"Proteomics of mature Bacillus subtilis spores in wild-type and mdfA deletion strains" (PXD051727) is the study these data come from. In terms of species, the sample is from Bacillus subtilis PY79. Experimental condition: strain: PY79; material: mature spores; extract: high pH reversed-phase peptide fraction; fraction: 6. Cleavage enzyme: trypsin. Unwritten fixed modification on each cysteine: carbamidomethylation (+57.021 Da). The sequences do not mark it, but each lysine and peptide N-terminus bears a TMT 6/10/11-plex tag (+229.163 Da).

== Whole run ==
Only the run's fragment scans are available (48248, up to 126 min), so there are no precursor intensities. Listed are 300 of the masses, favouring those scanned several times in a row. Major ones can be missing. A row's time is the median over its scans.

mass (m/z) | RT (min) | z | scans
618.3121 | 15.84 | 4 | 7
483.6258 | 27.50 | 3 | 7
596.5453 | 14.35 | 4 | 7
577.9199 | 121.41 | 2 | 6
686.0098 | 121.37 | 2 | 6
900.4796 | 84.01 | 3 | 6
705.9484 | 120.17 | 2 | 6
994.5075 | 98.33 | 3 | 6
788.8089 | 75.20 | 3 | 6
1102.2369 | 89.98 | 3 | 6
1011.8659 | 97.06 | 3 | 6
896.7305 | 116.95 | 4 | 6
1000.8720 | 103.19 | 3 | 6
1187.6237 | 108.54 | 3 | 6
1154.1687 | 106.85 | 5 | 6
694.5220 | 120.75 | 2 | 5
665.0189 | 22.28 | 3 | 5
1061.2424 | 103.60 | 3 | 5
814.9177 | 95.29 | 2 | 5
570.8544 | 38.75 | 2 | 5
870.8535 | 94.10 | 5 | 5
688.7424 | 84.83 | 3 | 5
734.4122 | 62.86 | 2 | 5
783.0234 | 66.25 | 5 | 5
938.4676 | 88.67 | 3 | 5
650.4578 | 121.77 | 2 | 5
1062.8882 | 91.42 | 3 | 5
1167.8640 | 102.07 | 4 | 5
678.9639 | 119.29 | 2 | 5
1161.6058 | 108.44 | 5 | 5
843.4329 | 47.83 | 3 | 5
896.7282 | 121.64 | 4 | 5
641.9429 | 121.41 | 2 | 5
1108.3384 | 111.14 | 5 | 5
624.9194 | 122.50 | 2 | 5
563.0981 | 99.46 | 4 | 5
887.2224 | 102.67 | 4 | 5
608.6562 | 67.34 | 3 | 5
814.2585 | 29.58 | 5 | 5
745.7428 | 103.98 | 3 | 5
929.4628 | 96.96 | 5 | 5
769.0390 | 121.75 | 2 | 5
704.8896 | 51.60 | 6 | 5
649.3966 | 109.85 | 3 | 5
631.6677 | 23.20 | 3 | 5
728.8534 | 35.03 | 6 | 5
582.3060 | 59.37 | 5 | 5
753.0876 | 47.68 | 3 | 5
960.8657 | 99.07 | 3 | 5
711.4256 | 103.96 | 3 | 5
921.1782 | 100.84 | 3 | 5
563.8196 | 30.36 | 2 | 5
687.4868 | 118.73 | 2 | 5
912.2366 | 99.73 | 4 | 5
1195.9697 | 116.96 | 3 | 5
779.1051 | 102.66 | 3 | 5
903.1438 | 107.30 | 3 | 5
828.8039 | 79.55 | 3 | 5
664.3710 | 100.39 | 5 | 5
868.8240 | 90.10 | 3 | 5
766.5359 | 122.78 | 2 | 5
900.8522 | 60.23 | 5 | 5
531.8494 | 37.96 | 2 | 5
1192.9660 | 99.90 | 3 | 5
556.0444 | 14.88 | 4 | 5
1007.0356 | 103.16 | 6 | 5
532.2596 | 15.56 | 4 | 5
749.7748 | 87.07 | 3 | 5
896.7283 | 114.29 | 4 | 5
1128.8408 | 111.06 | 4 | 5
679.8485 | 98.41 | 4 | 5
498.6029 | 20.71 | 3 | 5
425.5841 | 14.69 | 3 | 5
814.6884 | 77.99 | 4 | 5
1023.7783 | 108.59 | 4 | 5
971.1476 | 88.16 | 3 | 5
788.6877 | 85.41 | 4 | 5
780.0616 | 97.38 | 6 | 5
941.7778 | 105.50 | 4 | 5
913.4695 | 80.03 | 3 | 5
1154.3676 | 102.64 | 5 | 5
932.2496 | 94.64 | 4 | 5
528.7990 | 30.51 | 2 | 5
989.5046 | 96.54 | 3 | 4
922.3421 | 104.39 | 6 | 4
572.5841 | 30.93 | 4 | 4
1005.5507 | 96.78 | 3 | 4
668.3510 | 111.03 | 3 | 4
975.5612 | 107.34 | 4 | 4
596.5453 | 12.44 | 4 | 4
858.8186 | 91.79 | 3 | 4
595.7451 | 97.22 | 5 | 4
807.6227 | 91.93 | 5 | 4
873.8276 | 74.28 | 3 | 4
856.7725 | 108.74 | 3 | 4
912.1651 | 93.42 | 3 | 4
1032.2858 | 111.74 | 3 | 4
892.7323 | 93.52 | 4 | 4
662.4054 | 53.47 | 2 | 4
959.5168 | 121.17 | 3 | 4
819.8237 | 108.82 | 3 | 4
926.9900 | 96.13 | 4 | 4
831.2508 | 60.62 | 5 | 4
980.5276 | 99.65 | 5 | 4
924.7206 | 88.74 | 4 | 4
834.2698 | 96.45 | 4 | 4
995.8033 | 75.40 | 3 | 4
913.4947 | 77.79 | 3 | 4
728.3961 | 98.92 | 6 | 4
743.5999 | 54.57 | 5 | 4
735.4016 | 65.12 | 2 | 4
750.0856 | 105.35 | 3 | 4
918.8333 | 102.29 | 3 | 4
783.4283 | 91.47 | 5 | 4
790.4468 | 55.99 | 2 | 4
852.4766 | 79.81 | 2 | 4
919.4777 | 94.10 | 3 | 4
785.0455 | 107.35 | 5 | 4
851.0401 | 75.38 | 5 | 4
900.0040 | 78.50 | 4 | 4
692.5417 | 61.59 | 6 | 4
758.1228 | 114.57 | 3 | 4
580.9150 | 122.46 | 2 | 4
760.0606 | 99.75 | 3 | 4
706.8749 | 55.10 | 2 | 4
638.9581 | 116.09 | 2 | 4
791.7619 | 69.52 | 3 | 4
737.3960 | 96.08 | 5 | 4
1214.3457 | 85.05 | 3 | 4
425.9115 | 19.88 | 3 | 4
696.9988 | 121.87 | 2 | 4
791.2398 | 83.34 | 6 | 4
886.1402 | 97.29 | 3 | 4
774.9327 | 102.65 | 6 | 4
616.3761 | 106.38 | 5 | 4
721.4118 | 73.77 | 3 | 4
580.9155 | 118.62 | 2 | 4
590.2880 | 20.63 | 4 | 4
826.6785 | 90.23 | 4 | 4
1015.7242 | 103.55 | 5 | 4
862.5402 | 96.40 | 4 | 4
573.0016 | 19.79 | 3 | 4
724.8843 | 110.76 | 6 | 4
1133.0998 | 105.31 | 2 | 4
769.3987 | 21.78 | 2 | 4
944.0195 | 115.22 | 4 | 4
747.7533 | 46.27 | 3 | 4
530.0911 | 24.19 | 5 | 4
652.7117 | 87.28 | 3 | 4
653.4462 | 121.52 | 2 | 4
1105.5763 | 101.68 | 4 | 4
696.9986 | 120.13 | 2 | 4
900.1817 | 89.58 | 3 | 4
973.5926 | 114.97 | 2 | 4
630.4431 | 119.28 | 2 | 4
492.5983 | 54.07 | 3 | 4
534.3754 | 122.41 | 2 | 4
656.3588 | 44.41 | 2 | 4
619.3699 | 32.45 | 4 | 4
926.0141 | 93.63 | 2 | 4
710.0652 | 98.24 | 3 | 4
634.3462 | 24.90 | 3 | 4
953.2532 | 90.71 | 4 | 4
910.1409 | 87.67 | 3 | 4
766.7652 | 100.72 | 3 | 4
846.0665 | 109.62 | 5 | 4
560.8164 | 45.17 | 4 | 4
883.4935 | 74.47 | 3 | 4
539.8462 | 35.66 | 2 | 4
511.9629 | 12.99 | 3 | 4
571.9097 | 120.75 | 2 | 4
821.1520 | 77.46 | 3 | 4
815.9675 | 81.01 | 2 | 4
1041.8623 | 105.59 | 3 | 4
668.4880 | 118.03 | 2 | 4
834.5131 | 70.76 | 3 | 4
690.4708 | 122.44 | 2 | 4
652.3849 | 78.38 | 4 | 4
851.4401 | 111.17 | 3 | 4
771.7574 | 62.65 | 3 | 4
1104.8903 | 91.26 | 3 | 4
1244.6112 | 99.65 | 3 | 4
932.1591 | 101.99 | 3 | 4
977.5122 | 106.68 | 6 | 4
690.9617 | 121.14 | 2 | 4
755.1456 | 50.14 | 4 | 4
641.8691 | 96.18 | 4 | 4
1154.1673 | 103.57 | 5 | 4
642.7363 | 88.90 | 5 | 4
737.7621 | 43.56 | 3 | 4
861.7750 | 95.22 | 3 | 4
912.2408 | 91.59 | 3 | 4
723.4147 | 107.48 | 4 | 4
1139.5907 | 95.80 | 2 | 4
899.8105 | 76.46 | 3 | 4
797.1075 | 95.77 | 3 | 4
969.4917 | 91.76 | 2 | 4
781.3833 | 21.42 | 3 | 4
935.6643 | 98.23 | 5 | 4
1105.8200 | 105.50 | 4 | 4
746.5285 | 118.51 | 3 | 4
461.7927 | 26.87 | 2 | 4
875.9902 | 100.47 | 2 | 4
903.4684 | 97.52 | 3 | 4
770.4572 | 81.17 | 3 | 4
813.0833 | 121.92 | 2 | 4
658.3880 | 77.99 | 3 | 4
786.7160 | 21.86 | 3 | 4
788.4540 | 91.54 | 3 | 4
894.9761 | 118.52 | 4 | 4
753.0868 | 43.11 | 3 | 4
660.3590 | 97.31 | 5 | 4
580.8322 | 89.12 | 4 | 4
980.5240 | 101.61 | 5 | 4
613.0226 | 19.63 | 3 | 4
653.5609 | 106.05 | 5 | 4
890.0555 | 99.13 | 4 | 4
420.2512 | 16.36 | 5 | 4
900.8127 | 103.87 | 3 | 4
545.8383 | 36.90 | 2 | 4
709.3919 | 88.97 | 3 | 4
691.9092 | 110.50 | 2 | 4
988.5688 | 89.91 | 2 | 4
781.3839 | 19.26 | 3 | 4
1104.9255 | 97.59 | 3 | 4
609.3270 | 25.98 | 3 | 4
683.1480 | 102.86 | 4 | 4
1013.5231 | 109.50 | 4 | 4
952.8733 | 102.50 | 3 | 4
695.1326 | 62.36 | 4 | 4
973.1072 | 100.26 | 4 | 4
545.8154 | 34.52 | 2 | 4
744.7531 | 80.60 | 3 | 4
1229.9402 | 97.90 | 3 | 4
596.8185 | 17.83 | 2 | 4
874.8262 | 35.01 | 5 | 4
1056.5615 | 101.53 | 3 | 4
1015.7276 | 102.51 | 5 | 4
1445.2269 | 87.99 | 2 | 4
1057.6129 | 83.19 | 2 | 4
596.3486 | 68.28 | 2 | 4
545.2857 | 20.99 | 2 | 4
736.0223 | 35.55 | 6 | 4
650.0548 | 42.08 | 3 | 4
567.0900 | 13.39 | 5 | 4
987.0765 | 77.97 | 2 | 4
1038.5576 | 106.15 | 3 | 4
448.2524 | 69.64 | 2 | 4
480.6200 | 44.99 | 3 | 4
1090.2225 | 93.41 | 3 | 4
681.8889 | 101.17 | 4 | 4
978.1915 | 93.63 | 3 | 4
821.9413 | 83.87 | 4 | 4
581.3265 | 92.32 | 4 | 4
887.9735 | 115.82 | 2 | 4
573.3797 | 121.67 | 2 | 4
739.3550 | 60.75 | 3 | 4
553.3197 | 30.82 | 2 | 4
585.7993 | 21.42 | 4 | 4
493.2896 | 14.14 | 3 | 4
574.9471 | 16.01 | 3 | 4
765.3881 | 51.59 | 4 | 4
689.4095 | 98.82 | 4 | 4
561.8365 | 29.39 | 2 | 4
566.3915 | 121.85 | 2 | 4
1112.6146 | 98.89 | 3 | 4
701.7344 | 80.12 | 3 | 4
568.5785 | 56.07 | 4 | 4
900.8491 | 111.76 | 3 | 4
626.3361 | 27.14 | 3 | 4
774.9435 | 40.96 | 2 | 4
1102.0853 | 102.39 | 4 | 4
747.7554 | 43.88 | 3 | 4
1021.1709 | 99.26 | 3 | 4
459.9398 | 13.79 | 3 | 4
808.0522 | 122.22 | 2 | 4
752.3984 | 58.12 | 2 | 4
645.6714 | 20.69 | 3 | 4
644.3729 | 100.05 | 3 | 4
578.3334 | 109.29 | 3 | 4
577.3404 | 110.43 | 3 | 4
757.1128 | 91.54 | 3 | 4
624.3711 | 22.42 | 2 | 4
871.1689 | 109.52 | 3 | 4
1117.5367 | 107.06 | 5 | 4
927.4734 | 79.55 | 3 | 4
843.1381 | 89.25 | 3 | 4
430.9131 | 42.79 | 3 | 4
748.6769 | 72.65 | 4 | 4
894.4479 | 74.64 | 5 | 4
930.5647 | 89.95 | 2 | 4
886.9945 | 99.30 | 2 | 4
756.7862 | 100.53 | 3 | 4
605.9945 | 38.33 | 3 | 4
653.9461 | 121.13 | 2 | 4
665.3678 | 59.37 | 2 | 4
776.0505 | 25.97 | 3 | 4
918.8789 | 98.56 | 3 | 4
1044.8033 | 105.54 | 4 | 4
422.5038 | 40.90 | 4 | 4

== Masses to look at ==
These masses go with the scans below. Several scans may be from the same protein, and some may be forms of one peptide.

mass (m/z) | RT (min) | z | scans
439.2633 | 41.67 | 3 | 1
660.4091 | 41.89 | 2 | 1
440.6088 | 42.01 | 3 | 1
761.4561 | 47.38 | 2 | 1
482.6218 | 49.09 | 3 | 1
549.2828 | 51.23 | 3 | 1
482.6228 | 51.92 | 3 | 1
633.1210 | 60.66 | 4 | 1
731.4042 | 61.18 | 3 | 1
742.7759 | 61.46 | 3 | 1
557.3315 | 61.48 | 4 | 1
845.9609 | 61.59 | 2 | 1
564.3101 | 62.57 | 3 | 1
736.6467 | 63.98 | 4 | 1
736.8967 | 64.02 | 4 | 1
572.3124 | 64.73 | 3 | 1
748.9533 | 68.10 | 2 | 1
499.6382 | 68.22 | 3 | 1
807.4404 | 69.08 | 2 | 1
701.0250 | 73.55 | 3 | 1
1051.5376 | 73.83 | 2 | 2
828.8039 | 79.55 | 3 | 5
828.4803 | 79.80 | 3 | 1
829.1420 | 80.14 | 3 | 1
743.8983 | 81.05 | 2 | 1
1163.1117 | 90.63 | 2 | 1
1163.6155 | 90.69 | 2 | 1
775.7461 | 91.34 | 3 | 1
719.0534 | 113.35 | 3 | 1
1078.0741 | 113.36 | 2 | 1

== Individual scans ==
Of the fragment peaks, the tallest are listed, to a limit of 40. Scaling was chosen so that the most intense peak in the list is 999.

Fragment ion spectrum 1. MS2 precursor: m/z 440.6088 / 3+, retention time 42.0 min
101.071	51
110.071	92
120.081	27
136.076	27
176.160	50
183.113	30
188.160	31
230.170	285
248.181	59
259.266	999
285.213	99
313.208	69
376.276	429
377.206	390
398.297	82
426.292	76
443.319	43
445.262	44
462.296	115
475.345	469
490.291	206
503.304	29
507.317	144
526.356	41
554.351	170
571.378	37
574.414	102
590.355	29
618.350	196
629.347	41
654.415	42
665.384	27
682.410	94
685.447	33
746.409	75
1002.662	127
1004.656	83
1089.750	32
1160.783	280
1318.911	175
Peptide call: M[+15.9949]LQQVVK, 99%
What each peak is:
376.276,y1
475.345,y2
574.414,y3
377.206,b1
490.291,b2
618.350,b3
746.409,b4
685.447,y4-17
426.292,b2-64
554.351,b3-64
682.410,b4-64
462.296,a2
590.355,a3
101.071,Q immonium
230.170,intact tag

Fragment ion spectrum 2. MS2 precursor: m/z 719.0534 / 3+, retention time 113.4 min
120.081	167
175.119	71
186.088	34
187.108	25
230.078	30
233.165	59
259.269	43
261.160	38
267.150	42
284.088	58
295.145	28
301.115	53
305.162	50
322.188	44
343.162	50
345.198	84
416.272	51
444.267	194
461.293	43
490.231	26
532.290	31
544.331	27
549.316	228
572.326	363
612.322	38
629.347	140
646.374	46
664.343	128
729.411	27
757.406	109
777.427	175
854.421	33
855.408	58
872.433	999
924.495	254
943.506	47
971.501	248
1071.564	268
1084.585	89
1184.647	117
Peptide call: DVQGQDVLFFIDNIFR, 99%
What each peak is:
175.119,y1
322.188,y2
549.316,y4
664.343,y5
777.427,y6
924.495,y7
1071.564,y8
1184.647,y9
345.198,b1
444.267,b2
572.326,b3
629.347,b4
757.406,b5
872.433,b6
971.501,b7
1084.585,b8
305.162,y2-17
532.290,y4-17
612.322,b4-17
854.421,b6-18
855.408,b6-17
416.272,a2
544.331,a3
729.411,a5
943.506,a7
186.088,int. QG
230.078,int. DN
233.165,int. LF-28
261.160,int. LF
267.150,int. FF-28
295.145,int. FF
301.115,int. GQD
343.162,int. QDV
490.231,int. FIDN
120.081,F immonium

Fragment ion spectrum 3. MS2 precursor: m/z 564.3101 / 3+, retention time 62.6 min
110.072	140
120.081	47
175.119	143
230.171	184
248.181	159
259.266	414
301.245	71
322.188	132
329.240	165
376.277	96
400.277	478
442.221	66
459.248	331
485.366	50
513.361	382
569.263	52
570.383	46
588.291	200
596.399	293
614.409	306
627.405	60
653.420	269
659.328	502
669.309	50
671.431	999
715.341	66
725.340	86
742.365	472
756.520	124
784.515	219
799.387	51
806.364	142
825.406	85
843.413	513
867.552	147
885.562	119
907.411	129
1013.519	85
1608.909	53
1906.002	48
Peptide call: VALTGLTM[+15.9949]AEHFR, 99%
What each peak is:
175.119,y1
322.188,y2
459.248,y3
588.291,y4
659.328,y5
806.364,y6
907.411,y7
329.240,b1
400.277,b2
513.361,b3
614.409,b4
671.431,b5
784.515,b6
885.562,b7
442.221,y3-17
742.365,y6-64
843.413,y7-64
1013.519,y9-64
596.399,b4-18
653.420,b5-18
867.552,b7-18
301.245,a1
485.366,a3
756.520,a6
110.072,H immonium
120.081,F immonium
230.171,intact tag

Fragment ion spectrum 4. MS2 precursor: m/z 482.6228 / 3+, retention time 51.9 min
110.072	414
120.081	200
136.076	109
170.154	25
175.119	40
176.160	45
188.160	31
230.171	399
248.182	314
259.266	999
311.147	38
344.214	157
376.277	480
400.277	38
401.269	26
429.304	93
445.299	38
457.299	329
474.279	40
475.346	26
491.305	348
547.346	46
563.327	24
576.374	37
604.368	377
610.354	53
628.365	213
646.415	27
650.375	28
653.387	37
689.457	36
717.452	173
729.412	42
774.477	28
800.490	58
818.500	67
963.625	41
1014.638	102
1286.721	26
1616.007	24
Peptide call: NIFLTHDK, 99%
What each peak is:
376.277,y1
491.305,y2
628.365,y3
729.412,y4
344.214,b1
457.299,b2
604.368,b3
717.452,b4
818.500,b5
474.279,y2-17
610.354,y3-18
800.490,b5-18
429.304,a2
576.374,a3
689.457,a4
110.072,H immonium
120.081,F immonium
230.171,intact tag

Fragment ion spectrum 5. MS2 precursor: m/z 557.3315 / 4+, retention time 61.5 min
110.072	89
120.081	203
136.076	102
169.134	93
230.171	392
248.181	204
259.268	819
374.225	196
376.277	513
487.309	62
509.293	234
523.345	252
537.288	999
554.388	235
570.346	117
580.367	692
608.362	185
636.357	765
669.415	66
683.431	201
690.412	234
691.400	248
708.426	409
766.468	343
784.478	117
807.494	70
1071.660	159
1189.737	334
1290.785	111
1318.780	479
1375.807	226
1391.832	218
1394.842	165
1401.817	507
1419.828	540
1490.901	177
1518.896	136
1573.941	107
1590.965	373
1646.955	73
Peptide call: GSYVPVKETVQGFK, 99%
What each peak is:
376.277,y1
523.345,y2
580.367,y3
708.426,y4
807.494,y5
1394.842,y8
1590.965,y10
374.225,b2
537.288,b3
636.357,b4
1189.737,b7
1318.780,b8
1419.828,b9
1518.896,b10
1646.955,b11
690.412,y4-18
691.400,y4-17
1573.941,y10-17
1401.817,b9-18
509.293,a3
608.362,a4
1290.785,a8
1391.832,a9
1490.901,a10
487.309,int. KE
554.388,int. PVK
683.431,int. PVKE
784.478,int. PVKET
120.081,F immonium
136.076,Y immonium
230.171,intact tag

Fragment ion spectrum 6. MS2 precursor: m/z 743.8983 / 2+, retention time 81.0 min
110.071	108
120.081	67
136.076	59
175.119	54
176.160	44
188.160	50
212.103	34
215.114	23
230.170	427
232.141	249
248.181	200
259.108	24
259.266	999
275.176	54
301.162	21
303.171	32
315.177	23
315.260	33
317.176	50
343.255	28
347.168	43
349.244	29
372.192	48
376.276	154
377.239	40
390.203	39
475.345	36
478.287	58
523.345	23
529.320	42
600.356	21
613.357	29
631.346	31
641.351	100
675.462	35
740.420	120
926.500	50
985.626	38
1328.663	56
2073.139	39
Peptide call: FTYVWLTN[+0.9840]GR, 99%
What each peak is:
175.119,y1
232.141,y2
347.168,y3
377.239,b1
478.287,b2
641.351,b3
740.420,b4
926.500,b5
215.114,y2-17
349.244,a1
613.357,a3
120.081,F immonium
136.076,Y immonium
230.170,intact tag

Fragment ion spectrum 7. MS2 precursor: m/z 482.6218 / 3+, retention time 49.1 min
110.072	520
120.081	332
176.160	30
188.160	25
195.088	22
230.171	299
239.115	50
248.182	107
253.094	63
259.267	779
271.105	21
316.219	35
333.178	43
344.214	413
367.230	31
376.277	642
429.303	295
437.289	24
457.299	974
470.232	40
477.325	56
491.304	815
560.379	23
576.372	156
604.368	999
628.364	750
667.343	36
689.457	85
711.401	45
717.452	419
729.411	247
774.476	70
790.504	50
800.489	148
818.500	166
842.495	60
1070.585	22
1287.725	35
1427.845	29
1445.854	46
Same precursor as scan 4, but 3 min earlier. Shared peaks include that scan's b2, b3, b4, b5, y1, y2, y3 and y4.
Peptide call: NIFLTHDK, 99%
What each peak is:
376.277,y1
491.304,y2
628.364,y3
729.411,y4
842.495,y5
344.214,b1
457.299,b2
604.368,b3
717.452,b4
818.500,b5
1070.585,b7
711.401,y4-18
800.489,b5-18
316.219,a1
429.303,a2
576.372,a3
689.457,a4
790.504,a5
1445.854,p
239.115,int. TH
253.094,int. HD
110.072,H immonium
120.081,F immonium
230.171,intact tag

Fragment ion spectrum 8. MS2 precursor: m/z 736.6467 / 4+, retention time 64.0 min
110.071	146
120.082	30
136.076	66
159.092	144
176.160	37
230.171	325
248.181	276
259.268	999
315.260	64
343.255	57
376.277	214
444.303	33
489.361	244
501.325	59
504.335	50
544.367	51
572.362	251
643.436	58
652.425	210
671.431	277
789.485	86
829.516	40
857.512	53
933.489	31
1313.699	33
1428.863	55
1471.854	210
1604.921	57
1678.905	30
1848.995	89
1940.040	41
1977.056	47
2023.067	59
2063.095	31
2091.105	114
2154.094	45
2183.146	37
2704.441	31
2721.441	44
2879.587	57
Peptide call: ITGAVWM[+15.9949]GYDKTDQNHYLK, 99%
What each peak is:
376.277,y1
489.361,y2
652.425,y3
789.485,y4
1604.921,y9
1940.040,y12
343.255,b1
444.303,b2
501.325,b3
572.362,b4
671.431,b5
857.512,b6
933.489,y11-17^2
2023.067,y13-64
1678.905,b11-18
1848.995,b13-64
1977.056,b14-64
2091.105,b15-64
315.260,a1
544.367,a4
643.436,a5
829.516,a6
110.071,H immonium
136.076,Y immonium
159.092,W immonium
230.171,intact tag

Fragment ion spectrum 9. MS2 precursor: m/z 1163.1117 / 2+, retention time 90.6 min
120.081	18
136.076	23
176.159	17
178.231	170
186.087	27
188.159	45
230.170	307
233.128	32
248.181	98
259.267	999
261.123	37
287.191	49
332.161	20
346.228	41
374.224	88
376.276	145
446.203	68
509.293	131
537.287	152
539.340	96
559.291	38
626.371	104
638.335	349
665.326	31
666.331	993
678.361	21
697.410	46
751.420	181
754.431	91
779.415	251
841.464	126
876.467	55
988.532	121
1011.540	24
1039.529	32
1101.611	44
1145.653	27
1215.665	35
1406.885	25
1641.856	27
Peptide call: GSYEIPYANLFSGASYK, 99%
What each peak is:
376.276,y1
539.340,y2
626.371,y3
697.410,y4
754.431,y5
841.464,y6
988.532,y7
1101.611,y8
1215.665,y9
287.191,b1
374.224,b2
537.287,b3
666.331,b4
779.415,b5
876.467,b6
1039.529,b7
346.228,a2
509.293,a3
638.335,a4
751.420,a5
1011.540,a7
186.087,int. AN
233.128,int. PY-28
261.123,int. PY
332.161,int. PYA
446.203,int. PYAN
559.291,int. PYANL
120.081,F immonium
136.076,Y immonium
230.170,intact tag

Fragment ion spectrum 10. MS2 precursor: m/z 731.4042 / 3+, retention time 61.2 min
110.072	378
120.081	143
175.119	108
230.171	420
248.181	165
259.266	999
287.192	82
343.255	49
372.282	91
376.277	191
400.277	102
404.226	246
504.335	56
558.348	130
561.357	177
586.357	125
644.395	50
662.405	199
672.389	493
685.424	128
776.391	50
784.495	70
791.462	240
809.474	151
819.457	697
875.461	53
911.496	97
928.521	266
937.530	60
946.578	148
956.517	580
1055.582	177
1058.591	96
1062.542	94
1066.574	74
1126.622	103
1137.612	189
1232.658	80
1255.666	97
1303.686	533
Peptide call: LSQNFHVAEQFTGQK, 99%
What each peak is:
376.277,y1
504.335,y2
561.357,y3
662.405,y4
809.474,y5
937.530,y6
1066.574,y7
1137.612,y8
343.255,b1
558.348,b3
672.389,b4
819.457,b5
956.517,b6
1055.582,b7
1126.622,b8
1255.666,b9
644.395,y4-18
791.462,y5-18
928.521,a6
110.072,H immonium
120.081,F immonium
230.171,intact tag

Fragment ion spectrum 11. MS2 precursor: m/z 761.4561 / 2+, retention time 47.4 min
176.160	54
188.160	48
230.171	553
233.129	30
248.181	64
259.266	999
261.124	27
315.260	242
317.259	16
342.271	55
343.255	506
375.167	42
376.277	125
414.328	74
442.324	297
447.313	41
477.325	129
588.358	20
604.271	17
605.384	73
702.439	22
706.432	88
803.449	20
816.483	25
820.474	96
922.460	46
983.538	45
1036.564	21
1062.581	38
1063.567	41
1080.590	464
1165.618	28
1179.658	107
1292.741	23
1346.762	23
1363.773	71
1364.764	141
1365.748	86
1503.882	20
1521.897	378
Peptide call: IVPYNTQTK, 99%
What each peak is:
376.277,y1
477.325,y2
605.384,y3
706.432,y4
820.474,y5
983.538,y6
1080.590,y7
1179.658,y8
343.255,b1
442.324,b2
702.439,b4
816.483,b5
588.358,y3-17
803.449,y5-17
1062.581,y7-18
1063.567,y7-17
315.260,a1
414.328,a2
233.129,int. PY-28
261.124,int. PY
375.167,int. PYN
604.271,int. PYNTQ
230.171,intact tag

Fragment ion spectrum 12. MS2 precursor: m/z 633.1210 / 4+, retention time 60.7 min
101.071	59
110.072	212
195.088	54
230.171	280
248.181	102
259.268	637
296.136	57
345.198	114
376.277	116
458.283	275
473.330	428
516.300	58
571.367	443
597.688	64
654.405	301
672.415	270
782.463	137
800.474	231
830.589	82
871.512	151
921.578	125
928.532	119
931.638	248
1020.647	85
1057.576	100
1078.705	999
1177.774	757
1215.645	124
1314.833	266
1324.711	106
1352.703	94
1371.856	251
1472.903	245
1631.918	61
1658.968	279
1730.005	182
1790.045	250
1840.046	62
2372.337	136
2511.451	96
Peptide call: DILTQAGETGHVFTKPK, 99%
What each peak is:
376.277,y1
473.330,y2
830.589,y3
931.638,y4
1078.705,y5
1177.774,y6
1314.833,y7
1371.856,y8
1472.903,y9
1658.968,y11
1730.005,y12
345.198,b1
458.283,b2
571.367,b3
672.415,b4
800.474,b5
871.512,b6
928.532,b7
1057.576,b8
1215.645,b10
1352.703,b11
1840.046,y13-18
654.405,b4-18
782.463,b5-18
1324.711,a11
195.088,int. GH
296.136,int. TGH
101.071,Q immonium
110.072,H immonium
230.171,intact tag

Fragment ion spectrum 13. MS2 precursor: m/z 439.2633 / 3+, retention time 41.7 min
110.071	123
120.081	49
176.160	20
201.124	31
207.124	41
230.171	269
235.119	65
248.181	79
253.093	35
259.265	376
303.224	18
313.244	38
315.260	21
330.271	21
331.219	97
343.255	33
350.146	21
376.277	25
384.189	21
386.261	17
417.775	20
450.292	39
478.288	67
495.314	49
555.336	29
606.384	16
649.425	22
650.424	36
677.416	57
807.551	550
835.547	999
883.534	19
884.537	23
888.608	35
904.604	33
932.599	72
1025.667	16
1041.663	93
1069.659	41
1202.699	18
Peptide call: TFKPHDL, 98%
What each peak is:
384.189,y3
331.219,b1
478.288,b2
835.547,b3
932.599,b4
1069.659,b5
303.224,a1
450.292,a2
807.551,a3
904.604,a4
1041.663,a5
207.124,int. PH-28
235.119,int. PH
253.093,int. HD
350.146,int. PHD
110.071,H immonium
120.081,F immonium
230.171,intact tag

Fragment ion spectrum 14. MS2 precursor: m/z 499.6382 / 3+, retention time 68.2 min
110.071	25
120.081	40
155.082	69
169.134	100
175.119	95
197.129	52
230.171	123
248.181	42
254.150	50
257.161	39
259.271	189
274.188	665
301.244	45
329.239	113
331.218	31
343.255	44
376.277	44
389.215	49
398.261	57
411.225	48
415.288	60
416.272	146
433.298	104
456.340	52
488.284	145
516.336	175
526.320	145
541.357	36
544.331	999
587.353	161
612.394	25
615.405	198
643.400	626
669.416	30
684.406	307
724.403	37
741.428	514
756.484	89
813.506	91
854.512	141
Peptide call: VSQVLGPVVDVR, 99%
What each peak is:
175.119,y1
274.188,y2
389.215,y3
488.284,y4
587.353,y5
684.406,y6
741.428,y7
854.512,y8
329.239,b1
416.272,b2
544.331,b3
643.400,b4
756.484,b5
813.506,b6
257.161,y2-17
724.403,y7-17
398.261,b2-18
526.320,b3-18
301.244,a1
516.336,a3
615.405,a4
155.082,int. GP
169.134,int. PV-28
197.129,int. PV
254.150,int. GPV
411.225,int. PVVD
230.171,intact tag

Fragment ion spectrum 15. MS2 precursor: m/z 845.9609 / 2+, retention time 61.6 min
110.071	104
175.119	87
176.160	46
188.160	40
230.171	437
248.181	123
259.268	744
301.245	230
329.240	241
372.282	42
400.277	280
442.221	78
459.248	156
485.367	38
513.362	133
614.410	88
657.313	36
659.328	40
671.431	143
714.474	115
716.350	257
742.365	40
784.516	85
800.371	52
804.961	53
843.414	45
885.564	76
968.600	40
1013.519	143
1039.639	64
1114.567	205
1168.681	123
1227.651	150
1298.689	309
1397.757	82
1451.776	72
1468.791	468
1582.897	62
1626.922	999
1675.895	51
Same neutral mass as scan 3, at another charge. The peaks in common include that scan's b3, b4, b5, b6, b7, y1, y3 and y5.
Peptide call: VALTGLTM[+15.9949]AEHFR, 99%
What each peak is:
175.119,y1
459.248,y3
659.328,y5
329.240,b1
400.277,b2
513.362,b3
614.410,b4
671.431,b5
784.516,b6
885.564,b7
442.221,y3-17
742.365,y6-64
843.414,y7-64
1013.519,y9-64
1114.567,y10-64
1227.651,y11-64
1298.689,y12-64
968.600,b8-64
1039.639,b9-64
1168.681,b10-64
301.245,a1
372.282,a2
485.367,a3
110.071,H immonium
230.171,intact tag

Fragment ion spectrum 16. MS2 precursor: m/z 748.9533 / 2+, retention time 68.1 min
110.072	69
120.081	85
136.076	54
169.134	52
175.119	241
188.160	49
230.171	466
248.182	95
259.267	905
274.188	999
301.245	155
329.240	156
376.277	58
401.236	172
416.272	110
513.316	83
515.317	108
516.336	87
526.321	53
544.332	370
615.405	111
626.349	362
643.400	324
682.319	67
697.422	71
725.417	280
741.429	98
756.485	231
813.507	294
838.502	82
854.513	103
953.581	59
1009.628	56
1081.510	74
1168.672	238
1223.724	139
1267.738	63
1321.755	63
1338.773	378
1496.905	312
Same neutral mass as scan 14, at another charge and at about the same time. The peaks in common include that scan's b3, b4, b5, b6, y1, y2, y7 and y8.
Peptide call: VSQVLGPVVDVR, 99%
What each peak is:
175.119,y1
274.188,y2
741.429,y7
854.513,y8
953.581,y9
1168.672,y11
329.240,b1
416.272,b2
544.332,b3
643.400,b4
756.485,b5
813.507,b6
1009.628,b8
1223.724,b10
526.321,b3-18
301.245,a1
516.336,a3
615.405,a4
1496.905,p
230.171,intact tag

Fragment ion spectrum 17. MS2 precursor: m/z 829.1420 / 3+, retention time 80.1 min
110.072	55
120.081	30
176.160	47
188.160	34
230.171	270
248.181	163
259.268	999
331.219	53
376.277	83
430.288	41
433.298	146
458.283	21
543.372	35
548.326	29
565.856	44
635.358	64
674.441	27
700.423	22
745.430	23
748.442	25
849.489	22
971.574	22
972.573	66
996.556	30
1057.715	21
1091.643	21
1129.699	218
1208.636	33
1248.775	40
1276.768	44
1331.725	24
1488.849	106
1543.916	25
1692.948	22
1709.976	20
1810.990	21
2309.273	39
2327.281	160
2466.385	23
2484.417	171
Peptide call: TVLNKDFPDFTISN[+0.9840]GK picked at isotope +1, 90%
What each peak is:
376.277,y1
433.298,y2
548.326,y3
635.358,y4
748.442,y5
849.489,y6
996.556,y7
1208.636,y9
331.219,b1
430.288,b2
543.372,b3
1129.699,b6
1276.768,b7
1488.849,b9
1248.775,a7
2484.417,p
700.423,int. LNKD
120.081,F immonium
230.171,intact tag

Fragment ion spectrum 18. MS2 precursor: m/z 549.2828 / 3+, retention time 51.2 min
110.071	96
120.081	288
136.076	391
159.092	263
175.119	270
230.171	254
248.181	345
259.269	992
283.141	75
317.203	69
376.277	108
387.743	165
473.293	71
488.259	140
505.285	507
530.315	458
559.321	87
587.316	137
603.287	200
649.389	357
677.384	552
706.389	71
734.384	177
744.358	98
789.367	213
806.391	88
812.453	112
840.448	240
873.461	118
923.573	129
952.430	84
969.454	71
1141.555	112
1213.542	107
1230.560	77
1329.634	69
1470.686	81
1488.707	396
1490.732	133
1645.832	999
Peptide call: SVGGFYWDSSRR, 99%
What each peak is:
175.119,y1
505.285,y4
806.391,y6
969.454,y7
1230.560,y10
1329.634,y11
317.203,b1
473.293,b3
530.315,b4
677.384,b5
840.448,b6
1141.555,b8
488.259,y4-17
603.287,y5-17
789.367,y6-17
952.430,y7-17
1213.542,y10-17
649.389,a5
812.453,a6
1645.832,p
120.081,F immonium
136.076,Y immonium
159.092,W immonium
230.171,intact tag

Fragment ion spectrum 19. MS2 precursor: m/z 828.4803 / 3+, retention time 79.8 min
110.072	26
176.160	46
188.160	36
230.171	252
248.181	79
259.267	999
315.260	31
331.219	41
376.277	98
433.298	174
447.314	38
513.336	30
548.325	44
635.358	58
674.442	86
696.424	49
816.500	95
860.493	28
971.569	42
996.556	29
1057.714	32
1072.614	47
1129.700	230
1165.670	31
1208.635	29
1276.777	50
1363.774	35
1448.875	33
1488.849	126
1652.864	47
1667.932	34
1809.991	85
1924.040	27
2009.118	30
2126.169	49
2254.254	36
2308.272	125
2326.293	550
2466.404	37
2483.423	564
Peptide call: TVLNKDFPDFTISNGK, 90%
What each peak is:
376.277,y1
433.298,y2
331.219,b1
1129.700,b6
1276.777,b7
1488.849,b9
1809.991,y12-17
1924.040,y13-17
2483.423,p
230.171,intact tag

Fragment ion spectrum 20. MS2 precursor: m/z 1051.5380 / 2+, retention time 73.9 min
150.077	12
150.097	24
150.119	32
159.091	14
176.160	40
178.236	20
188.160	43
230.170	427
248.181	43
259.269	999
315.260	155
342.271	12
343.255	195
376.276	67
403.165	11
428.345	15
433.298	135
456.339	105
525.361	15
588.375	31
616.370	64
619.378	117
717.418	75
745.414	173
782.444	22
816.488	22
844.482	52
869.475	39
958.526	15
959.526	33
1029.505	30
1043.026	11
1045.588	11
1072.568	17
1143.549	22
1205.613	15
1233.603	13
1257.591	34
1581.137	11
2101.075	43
Peptide call: ILCEVNNCSYWGK picked at isotope +1, 99%
What each peak is:
376.276,y1
433.298,y2
619.378,y3
782.444,y4
869.475,y5
1029.505,y6
1143.549,y7
1257.591,y8
343.255,b1
456.339,b2
616.370,b3
745.414,b4
844.482,b5
958.526,b6
1072.568,b7
315.260,a1
428.345,a2
588.375,a3
717.418,a4
816.488,a5
2101.075,p
403.165,int. LCE
159.091,W immonium
230.170,intact tag
959.526,b6+i

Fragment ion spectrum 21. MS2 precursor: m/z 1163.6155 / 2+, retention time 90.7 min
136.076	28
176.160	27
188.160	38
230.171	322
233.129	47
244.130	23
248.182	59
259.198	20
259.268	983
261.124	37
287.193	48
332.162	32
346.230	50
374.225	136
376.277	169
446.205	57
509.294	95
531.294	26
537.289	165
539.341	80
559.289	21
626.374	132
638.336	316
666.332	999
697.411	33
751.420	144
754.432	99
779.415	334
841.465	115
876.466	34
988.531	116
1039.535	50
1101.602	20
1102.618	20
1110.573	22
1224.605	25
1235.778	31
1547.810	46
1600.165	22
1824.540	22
Peptide call: GSYEIPYANLFSGASYK picked at isotope +1, 98%
What each peak is:
376.277,y1
539.341,y2
626.374,y3
697.411,y4
754.432,y5
841.465,y6
988.531,y7
287.193,b1
374.225,b2
537.289,b3
666.332,b4
779.415,b5
876.466,b6
1039.535,b7
1110.573,b8
1224.605,b9
259.198,a1
346.230,a2
509.294,a3
638.336,a4
751.420,a5
233.129,int. PY-28
261.124,int. PY
332.162,int. PYA
446.205,int. PYAN
559.289,int. PYANL
136.076,Y immonium
230.171,intact tag

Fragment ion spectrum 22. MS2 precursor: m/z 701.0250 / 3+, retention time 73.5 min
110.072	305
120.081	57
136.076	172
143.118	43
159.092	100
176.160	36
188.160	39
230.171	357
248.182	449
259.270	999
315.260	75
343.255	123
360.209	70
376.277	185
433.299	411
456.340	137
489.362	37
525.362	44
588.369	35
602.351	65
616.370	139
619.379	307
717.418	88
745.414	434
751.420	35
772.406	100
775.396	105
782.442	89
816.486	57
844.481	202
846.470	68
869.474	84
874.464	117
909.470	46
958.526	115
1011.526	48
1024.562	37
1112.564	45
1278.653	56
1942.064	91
Peptide call: ILCEVNNCSYWGK, 99%
What each peak is:
376.277,y1
433.299,y2
619.379,y3
782.442,y4
869.474,y5
343.255,b1
456.340,b2
616.370,b3
745.414,b4
844.481,b5
958.526,b6
602.351,y3-17
315.260,a1
717.418,a4
816.486,a5
136.076,Y immonium
159.092,W immonium
230.171,intact tag

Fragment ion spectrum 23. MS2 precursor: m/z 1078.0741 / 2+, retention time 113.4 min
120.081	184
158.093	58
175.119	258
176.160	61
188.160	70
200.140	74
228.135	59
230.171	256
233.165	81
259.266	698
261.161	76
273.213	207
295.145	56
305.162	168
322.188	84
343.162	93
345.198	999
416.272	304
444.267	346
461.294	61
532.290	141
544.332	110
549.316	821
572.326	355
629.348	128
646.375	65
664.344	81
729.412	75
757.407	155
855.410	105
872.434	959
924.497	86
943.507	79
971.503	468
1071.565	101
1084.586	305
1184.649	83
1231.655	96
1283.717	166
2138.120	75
The same neutral mass as scan 2, at another charge and at about the same time. Shared peaks include scan 2's b8, y1, y2, y4, y5, y7, y8 and y9.
Peptide call: DVQGQDVLFFIDNIFR, 99%
What each peak is:
175.119,y1
322.188,y2
549.316,y4
664.344,y5
924.497,y7
1071.565,y8
1184.649,y9
1283.717,y10
345.198,b1
444.267,b2
572.326,b3
629.348,b4
757.407,b5
872.434,b6
971.503,b7
1084.586,b8
1231.655,b9
158.093,y1-17
305.162,y2-17
532.290,y4-17
855.410,b6-17
416.272,a2
544.332,a3
729.412,a5
943.507,a7
200.140,int. VQ-28
228.135,int. VQ
233.165,int. LF-28
261.161,int. LF
295.145,int. FF
343.162,int. QDV
120.081,F immonium
230.171,intact tag

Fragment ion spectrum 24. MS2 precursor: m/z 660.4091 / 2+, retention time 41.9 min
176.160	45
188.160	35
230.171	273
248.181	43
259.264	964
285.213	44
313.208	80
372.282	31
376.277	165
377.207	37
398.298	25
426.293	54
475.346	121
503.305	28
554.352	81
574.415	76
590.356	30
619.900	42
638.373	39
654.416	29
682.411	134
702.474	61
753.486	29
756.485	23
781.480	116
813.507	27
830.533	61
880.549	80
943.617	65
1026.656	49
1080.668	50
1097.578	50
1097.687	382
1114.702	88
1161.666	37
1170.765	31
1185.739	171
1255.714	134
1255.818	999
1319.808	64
Same neutral mass as scan 1, in a different charge state and at about the same time. The peaks in common include that scan's b1, y1, y2 and y3.
Peptide call: M[+15.9949]LQQVVK, 90%
What each peak is:
376.277,y1
475.346,y2
574.415,y3
702.474,y4
830.533,y5
943.617,y6
377.207,b1
813.507,y5-17
426.293,b2-64
554.352,b3-64
682.411,b4-64
781.480,b5-64
880.549,b6-64
590.356,a3
1319.808,p
230.171,intact tag

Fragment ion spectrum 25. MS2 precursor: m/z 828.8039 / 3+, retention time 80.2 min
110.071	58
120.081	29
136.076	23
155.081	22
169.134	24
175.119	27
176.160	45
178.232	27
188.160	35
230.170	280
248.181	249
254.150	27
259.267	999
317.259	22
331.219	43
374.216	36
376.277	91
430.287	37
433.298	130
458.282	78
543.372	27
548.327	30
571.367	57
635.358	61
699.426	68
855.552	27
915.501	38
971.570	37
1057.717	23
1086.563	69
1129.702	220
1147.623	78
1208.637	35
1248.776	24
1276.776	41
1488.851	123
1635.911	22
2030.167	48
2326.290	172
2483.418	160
Compared with scan 19, the neutral mass is about 0.97 Da heavier. Recurring here: scan 19's b1, b6, b7, b9, y1 and y2.
Peptide call: TVLNKDFPDFTISN[+0.9840]GK, 99%
What each peak is:
376.277,y1
433.298,y2
548.327,y3
635.358,y4
1208.637,y9
331.219,b1
430.287,b2
543.372,b3
1129.702,b6
1276.776,b7
1488.851,b9
1635.911,b10
1248.776,a7
120.081,F immonium
230.170,intact tag

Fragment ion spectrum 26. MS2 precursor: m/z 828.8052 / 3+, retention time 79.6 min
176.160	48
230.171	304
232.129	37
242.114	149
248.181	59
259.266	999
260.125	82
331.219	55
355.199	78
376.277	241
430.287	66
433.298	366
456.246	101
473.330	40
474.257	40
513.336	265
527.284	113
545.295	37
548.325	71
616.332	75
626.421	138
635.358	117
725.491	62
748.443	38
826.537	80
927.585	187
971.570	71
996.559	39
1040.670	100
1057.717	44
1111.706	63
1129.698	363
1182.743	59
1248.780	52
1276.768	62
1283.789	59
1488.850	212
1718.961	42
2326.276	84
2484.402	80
Same precursor as scan 25. Recurring here: that scan's b2, b6, b7, b9, y1, y2, y3 and y4.
Peptide call: TVLNKDFPDFTISN[+0.9840]GK, 99%
What each peak is:
376.277,y1
433.298,y2
548.325,y3
635.358,y4
748.443,y5
996.559,y7
331.219,b1
430.287,b2
1129.698,b6
1276.768,b7
1488.850,b9
1718.961,b11-18
1248.780,a7
2484.402,p
230.171,intact tag

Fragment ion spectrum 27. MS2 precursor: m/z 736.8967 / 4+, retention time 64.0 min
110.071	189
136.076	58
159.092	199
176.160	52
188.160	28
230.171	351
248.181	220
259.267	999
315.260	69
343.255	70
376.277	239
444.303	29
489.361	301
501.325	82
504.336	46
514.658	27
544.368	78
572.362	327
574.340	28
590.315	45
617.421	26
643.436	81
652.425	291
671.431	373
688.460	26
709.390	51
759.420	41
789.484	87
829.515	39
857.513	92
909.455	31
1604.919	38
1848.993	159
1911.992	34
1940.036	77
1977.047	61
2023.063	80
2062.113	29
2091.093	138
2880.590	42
Peptide call: ITGAVWM[+15.9949]GYDKTDQNHYLK picked at isotope +1, 98%
What each peak is:
376.277,y1
489.361,y2
652.425,y3
789.484,y4
1604.919,y9
1940.036,y12
343.255,b1
444.303,b2
501.325,b3
572.362,b4
671.431,b5
857.513,b6
2023.063,y13-64
1848.993,b13-64
1977.047,b14-64
2091.093,b15-64
315.260,a1
544.368,a4
643.436,a5
829.515,a6
574.340,int. DKT
110.071,H immonium
136.076,Y immonium
159.092,W immonium
230.171,intact tag

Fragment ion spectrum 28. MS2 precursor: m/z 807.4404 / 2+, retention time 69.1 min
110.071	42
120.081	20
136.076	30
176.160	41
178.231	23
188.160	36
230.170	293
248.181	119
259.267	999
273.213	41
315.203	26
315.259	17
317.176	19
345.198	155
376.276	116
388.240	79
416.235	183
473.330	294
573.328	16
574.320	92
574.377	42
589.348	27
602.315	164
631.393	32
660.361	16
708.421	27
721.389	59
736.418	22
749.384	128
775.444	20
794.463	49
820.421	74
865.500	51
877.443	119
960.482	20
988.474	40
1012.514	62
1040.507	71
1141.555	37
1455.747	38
Peptide call: DAWFAGYTPK, 99%
What each peak is:
376.276,y1
473.330,y2
574.377,y3
794.463,y5
865.500,y6
345.198,b1
416.235,b2
602.315,b3
749.384,b4
820.421,b5
877.443,b6
1040.507,b7
1141.555,b8
388.240,a2
574.320,a3
721.389,a4
1012.514,a7
120.081,F immonium
136.076,Y immonium
230.170,intact tag

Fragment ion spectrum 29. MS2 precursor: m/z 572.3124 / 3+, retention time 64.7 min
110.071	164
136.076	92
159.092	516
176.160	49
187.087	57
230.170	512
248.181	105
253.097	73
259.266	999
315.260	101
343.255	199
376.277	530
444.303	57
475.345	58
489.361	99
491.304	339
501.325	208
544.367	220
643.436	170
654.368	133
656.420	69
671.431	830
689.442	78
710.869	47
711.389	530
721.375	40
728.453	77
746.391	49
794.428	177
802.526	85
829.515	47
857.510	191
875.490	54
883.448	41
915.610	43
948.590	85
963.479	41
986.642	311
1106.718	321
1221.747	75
Relative to scan 8, this peptide measures about 1228.64 Da lighter. Shared peaks include that scan's b1, b2, b3, b5, b6 and y1. Shifted by that mass: that scan's y12 to 711.389 (y4 here).
Peptide call: ITGAVWM[+15.9949]GYDK, 99%
What each peak is:
376.277,y1
491.304,y2
654.368,y3
711.389,y4
343.255,b1
444.303,b2
501.325,b3
671.431,b5
857.510,b6
794.428,y5-64
315.260,a1
643.436,a5
829.515,a6
136.076,Y immonium
159.092,W immonium
230.170,intact tag

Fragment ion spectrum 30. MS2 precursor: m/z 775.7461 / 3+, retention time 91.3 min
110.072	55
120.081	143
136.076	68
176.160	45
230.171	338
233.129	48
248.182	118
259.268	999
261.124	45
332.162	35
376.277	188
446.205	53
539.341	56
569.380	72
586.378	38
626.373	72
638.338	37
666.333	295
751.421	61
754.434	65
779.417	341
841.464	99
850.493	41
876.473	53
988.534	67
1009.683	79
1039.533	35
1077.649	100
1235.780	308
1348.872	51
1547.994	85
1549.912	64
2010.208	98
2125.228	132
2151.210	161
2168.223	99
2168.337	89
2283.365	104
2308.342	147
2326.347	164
Same neutral mass as scan 9, in a different charge state. Recurring here: that scan's b6, b7, y1, y2, y3, y5, y6 and y7.
Peptide call: GSYEIPYANLFSGASYK, 99%
What each peak is:
376.277,y1
539.341,y2
626.373,y3
754.434,y5
841.464,y6
988.534,y7
666.333,b4
779.417,b5
876.473,b6
1039.533,b7
638.338,a4
751.421,a5
332.162,int. PYA
446.205,int. PYAN
120.081,F immonium
136.076,Y immonium
230.171,intact tag

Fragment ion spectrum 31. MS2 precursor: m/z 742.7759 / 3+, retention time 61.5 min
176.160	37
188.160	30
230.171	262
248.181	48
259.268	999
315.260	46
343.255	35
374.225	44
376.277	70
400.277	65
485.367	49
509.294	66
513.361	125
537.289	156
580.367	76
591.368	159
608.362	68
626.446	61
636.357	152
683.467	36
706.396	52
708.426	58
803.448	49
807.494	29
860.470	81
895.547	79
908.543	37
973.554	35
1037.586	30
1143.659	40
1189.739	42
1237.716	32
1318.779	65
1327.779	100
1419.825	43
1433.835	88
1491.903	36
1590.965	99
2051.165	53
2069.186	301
Same neutral mass as scan 5, at another charge and at about the same time. Shared peaks include scan 5's b7, b8, b9, y1, y3, y4, y5 and y10.
Peptide call: GSYVPVKETVQGFK, 99%
What each peak is:
376.277,y1
580.367,y3
708.426,y4
807.494,y5
908.543,y6
1037.586,y7
1590.965,y10
374.225,b2
537.289,b3
636.357,b4
1189.739,b7
1318.779,b8
1419.825,b9
509.294,a3
608.362,a4
230.171,intact tag

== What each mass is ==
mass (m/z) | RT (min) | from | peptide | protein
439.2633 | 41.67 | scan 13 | TFKPHDL | ytzL
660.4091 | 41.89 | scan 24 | M[+15.9949]LQQVVK | pbpF
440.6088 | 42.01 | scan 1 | M[+15.9949]LQQVVK | pbpF
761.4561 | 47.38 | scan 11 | IVPYNTQTK | pbpF
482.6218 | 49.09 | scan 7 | NIFLTHDK | pbpF
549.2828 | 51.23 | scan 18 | SVGGFYWDSSRR | Transporter (A0AAP1H8M8)
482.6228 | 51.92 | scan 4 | NIFLTHDK | pbpF
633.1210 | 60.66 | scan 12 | DILTQAGETGHVFTKPK | pbpF
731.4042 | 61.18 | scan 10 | LSQNFHVAEQFTGQK | atpD
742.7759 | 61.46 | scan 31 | GSYVPVKETVQGFK | atpD
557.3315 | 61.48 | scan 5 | GSYVPVKETVQGFK | atpD
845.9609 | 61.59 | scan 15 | VALTGLTM[+15.9949]AEHFR | atpD
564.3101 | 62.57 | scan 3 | VALTGLTM[+15.9949]AEHFR | atpD
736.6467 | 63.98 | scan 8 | ITGAVWM[+15.9949]GYDKTDQNHYLK | pbpF
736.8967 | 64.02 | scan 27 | ITGAVWM[+15.9949]GYDKTDQNHYLK picked at isotope +1 | pbpF
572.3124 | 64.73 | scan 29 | ITGAVWM[+15.9949]GYDK | pbpF
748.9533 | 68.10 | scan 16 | VSQVLGPVVDVR | atpD
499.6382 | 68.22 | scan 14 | VSQVLGPVVDVR | atpD
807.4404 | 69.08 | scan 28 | DAWFAGYTPK | pbpF
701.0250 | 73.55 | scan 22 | ILCEVNNCSYWGK | ytzL
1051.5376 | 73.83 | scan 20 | ILCEVNNCSYWGK picked at isotope +1 | ytzL
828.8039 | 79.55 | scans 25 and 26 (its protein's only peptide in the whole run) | TVLNKDFPDFTISN[+0.9840]GK | yqgB (rests on one peptide)
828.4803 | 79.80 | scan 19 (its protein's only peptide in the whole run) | TVLNKDFPDFTISNGK | yqgB (rests on one peptide)
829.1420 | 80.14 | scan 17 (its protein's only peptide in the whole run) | TVLNKDFPDFTISN[+0.9840]GK picked at isotope +1 | yqgB (rests on one peptide)
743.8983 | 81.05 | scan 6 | FTYVWLTN[+0.9840]GR | Transporter (A0AAP1H8M8)
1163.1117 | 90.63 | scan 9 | GSYEIPYANLFSGASYK | pbpF
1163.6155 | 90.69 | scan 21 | GSYEIPYANLFSGASYK picked at isotope +1 | pbpF
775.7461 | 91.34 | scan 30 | GSYEIPYANLFSGASYK | pbpF
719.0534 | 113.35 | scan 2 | DVQGQDVLFFIDNIFR | atpD
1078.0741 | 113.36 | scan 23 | DVQGQDVLFFIDNIFR | atpD

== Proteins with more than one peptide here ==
- Scans 1, 4, 7, 8, 9, 11, 12, 21, 24, 27, 28, 29 and 30: 8 peptides of Penicillin-binding protein 1F (pbpF, P38050). These scans cover residues 129-136, 515-521, 552-580, 592-608 and 673-698 of its 714 residues.
- Scans 2, 3, 5, 10, 14, 15, 16, 23 and 31: 5 peptides of ATP synthase subunit beta (atpD, P37809). These scans cover residues 6-17, 228-256 and 410-438 of its 473 residues.
- Scans 6 and 18: 2 peptides of Transporter (B4122_2914, A0AAP1H8M8). These scans cover residues 144-153 and 166-177 of its 196 residues.
- Scans 13, 20 and 22: 2 peptides of Uncharacterized protein YtzL (ytzL, C0H3Q2). These scans cover residues 5-17 and 46-52 of its 52 residues.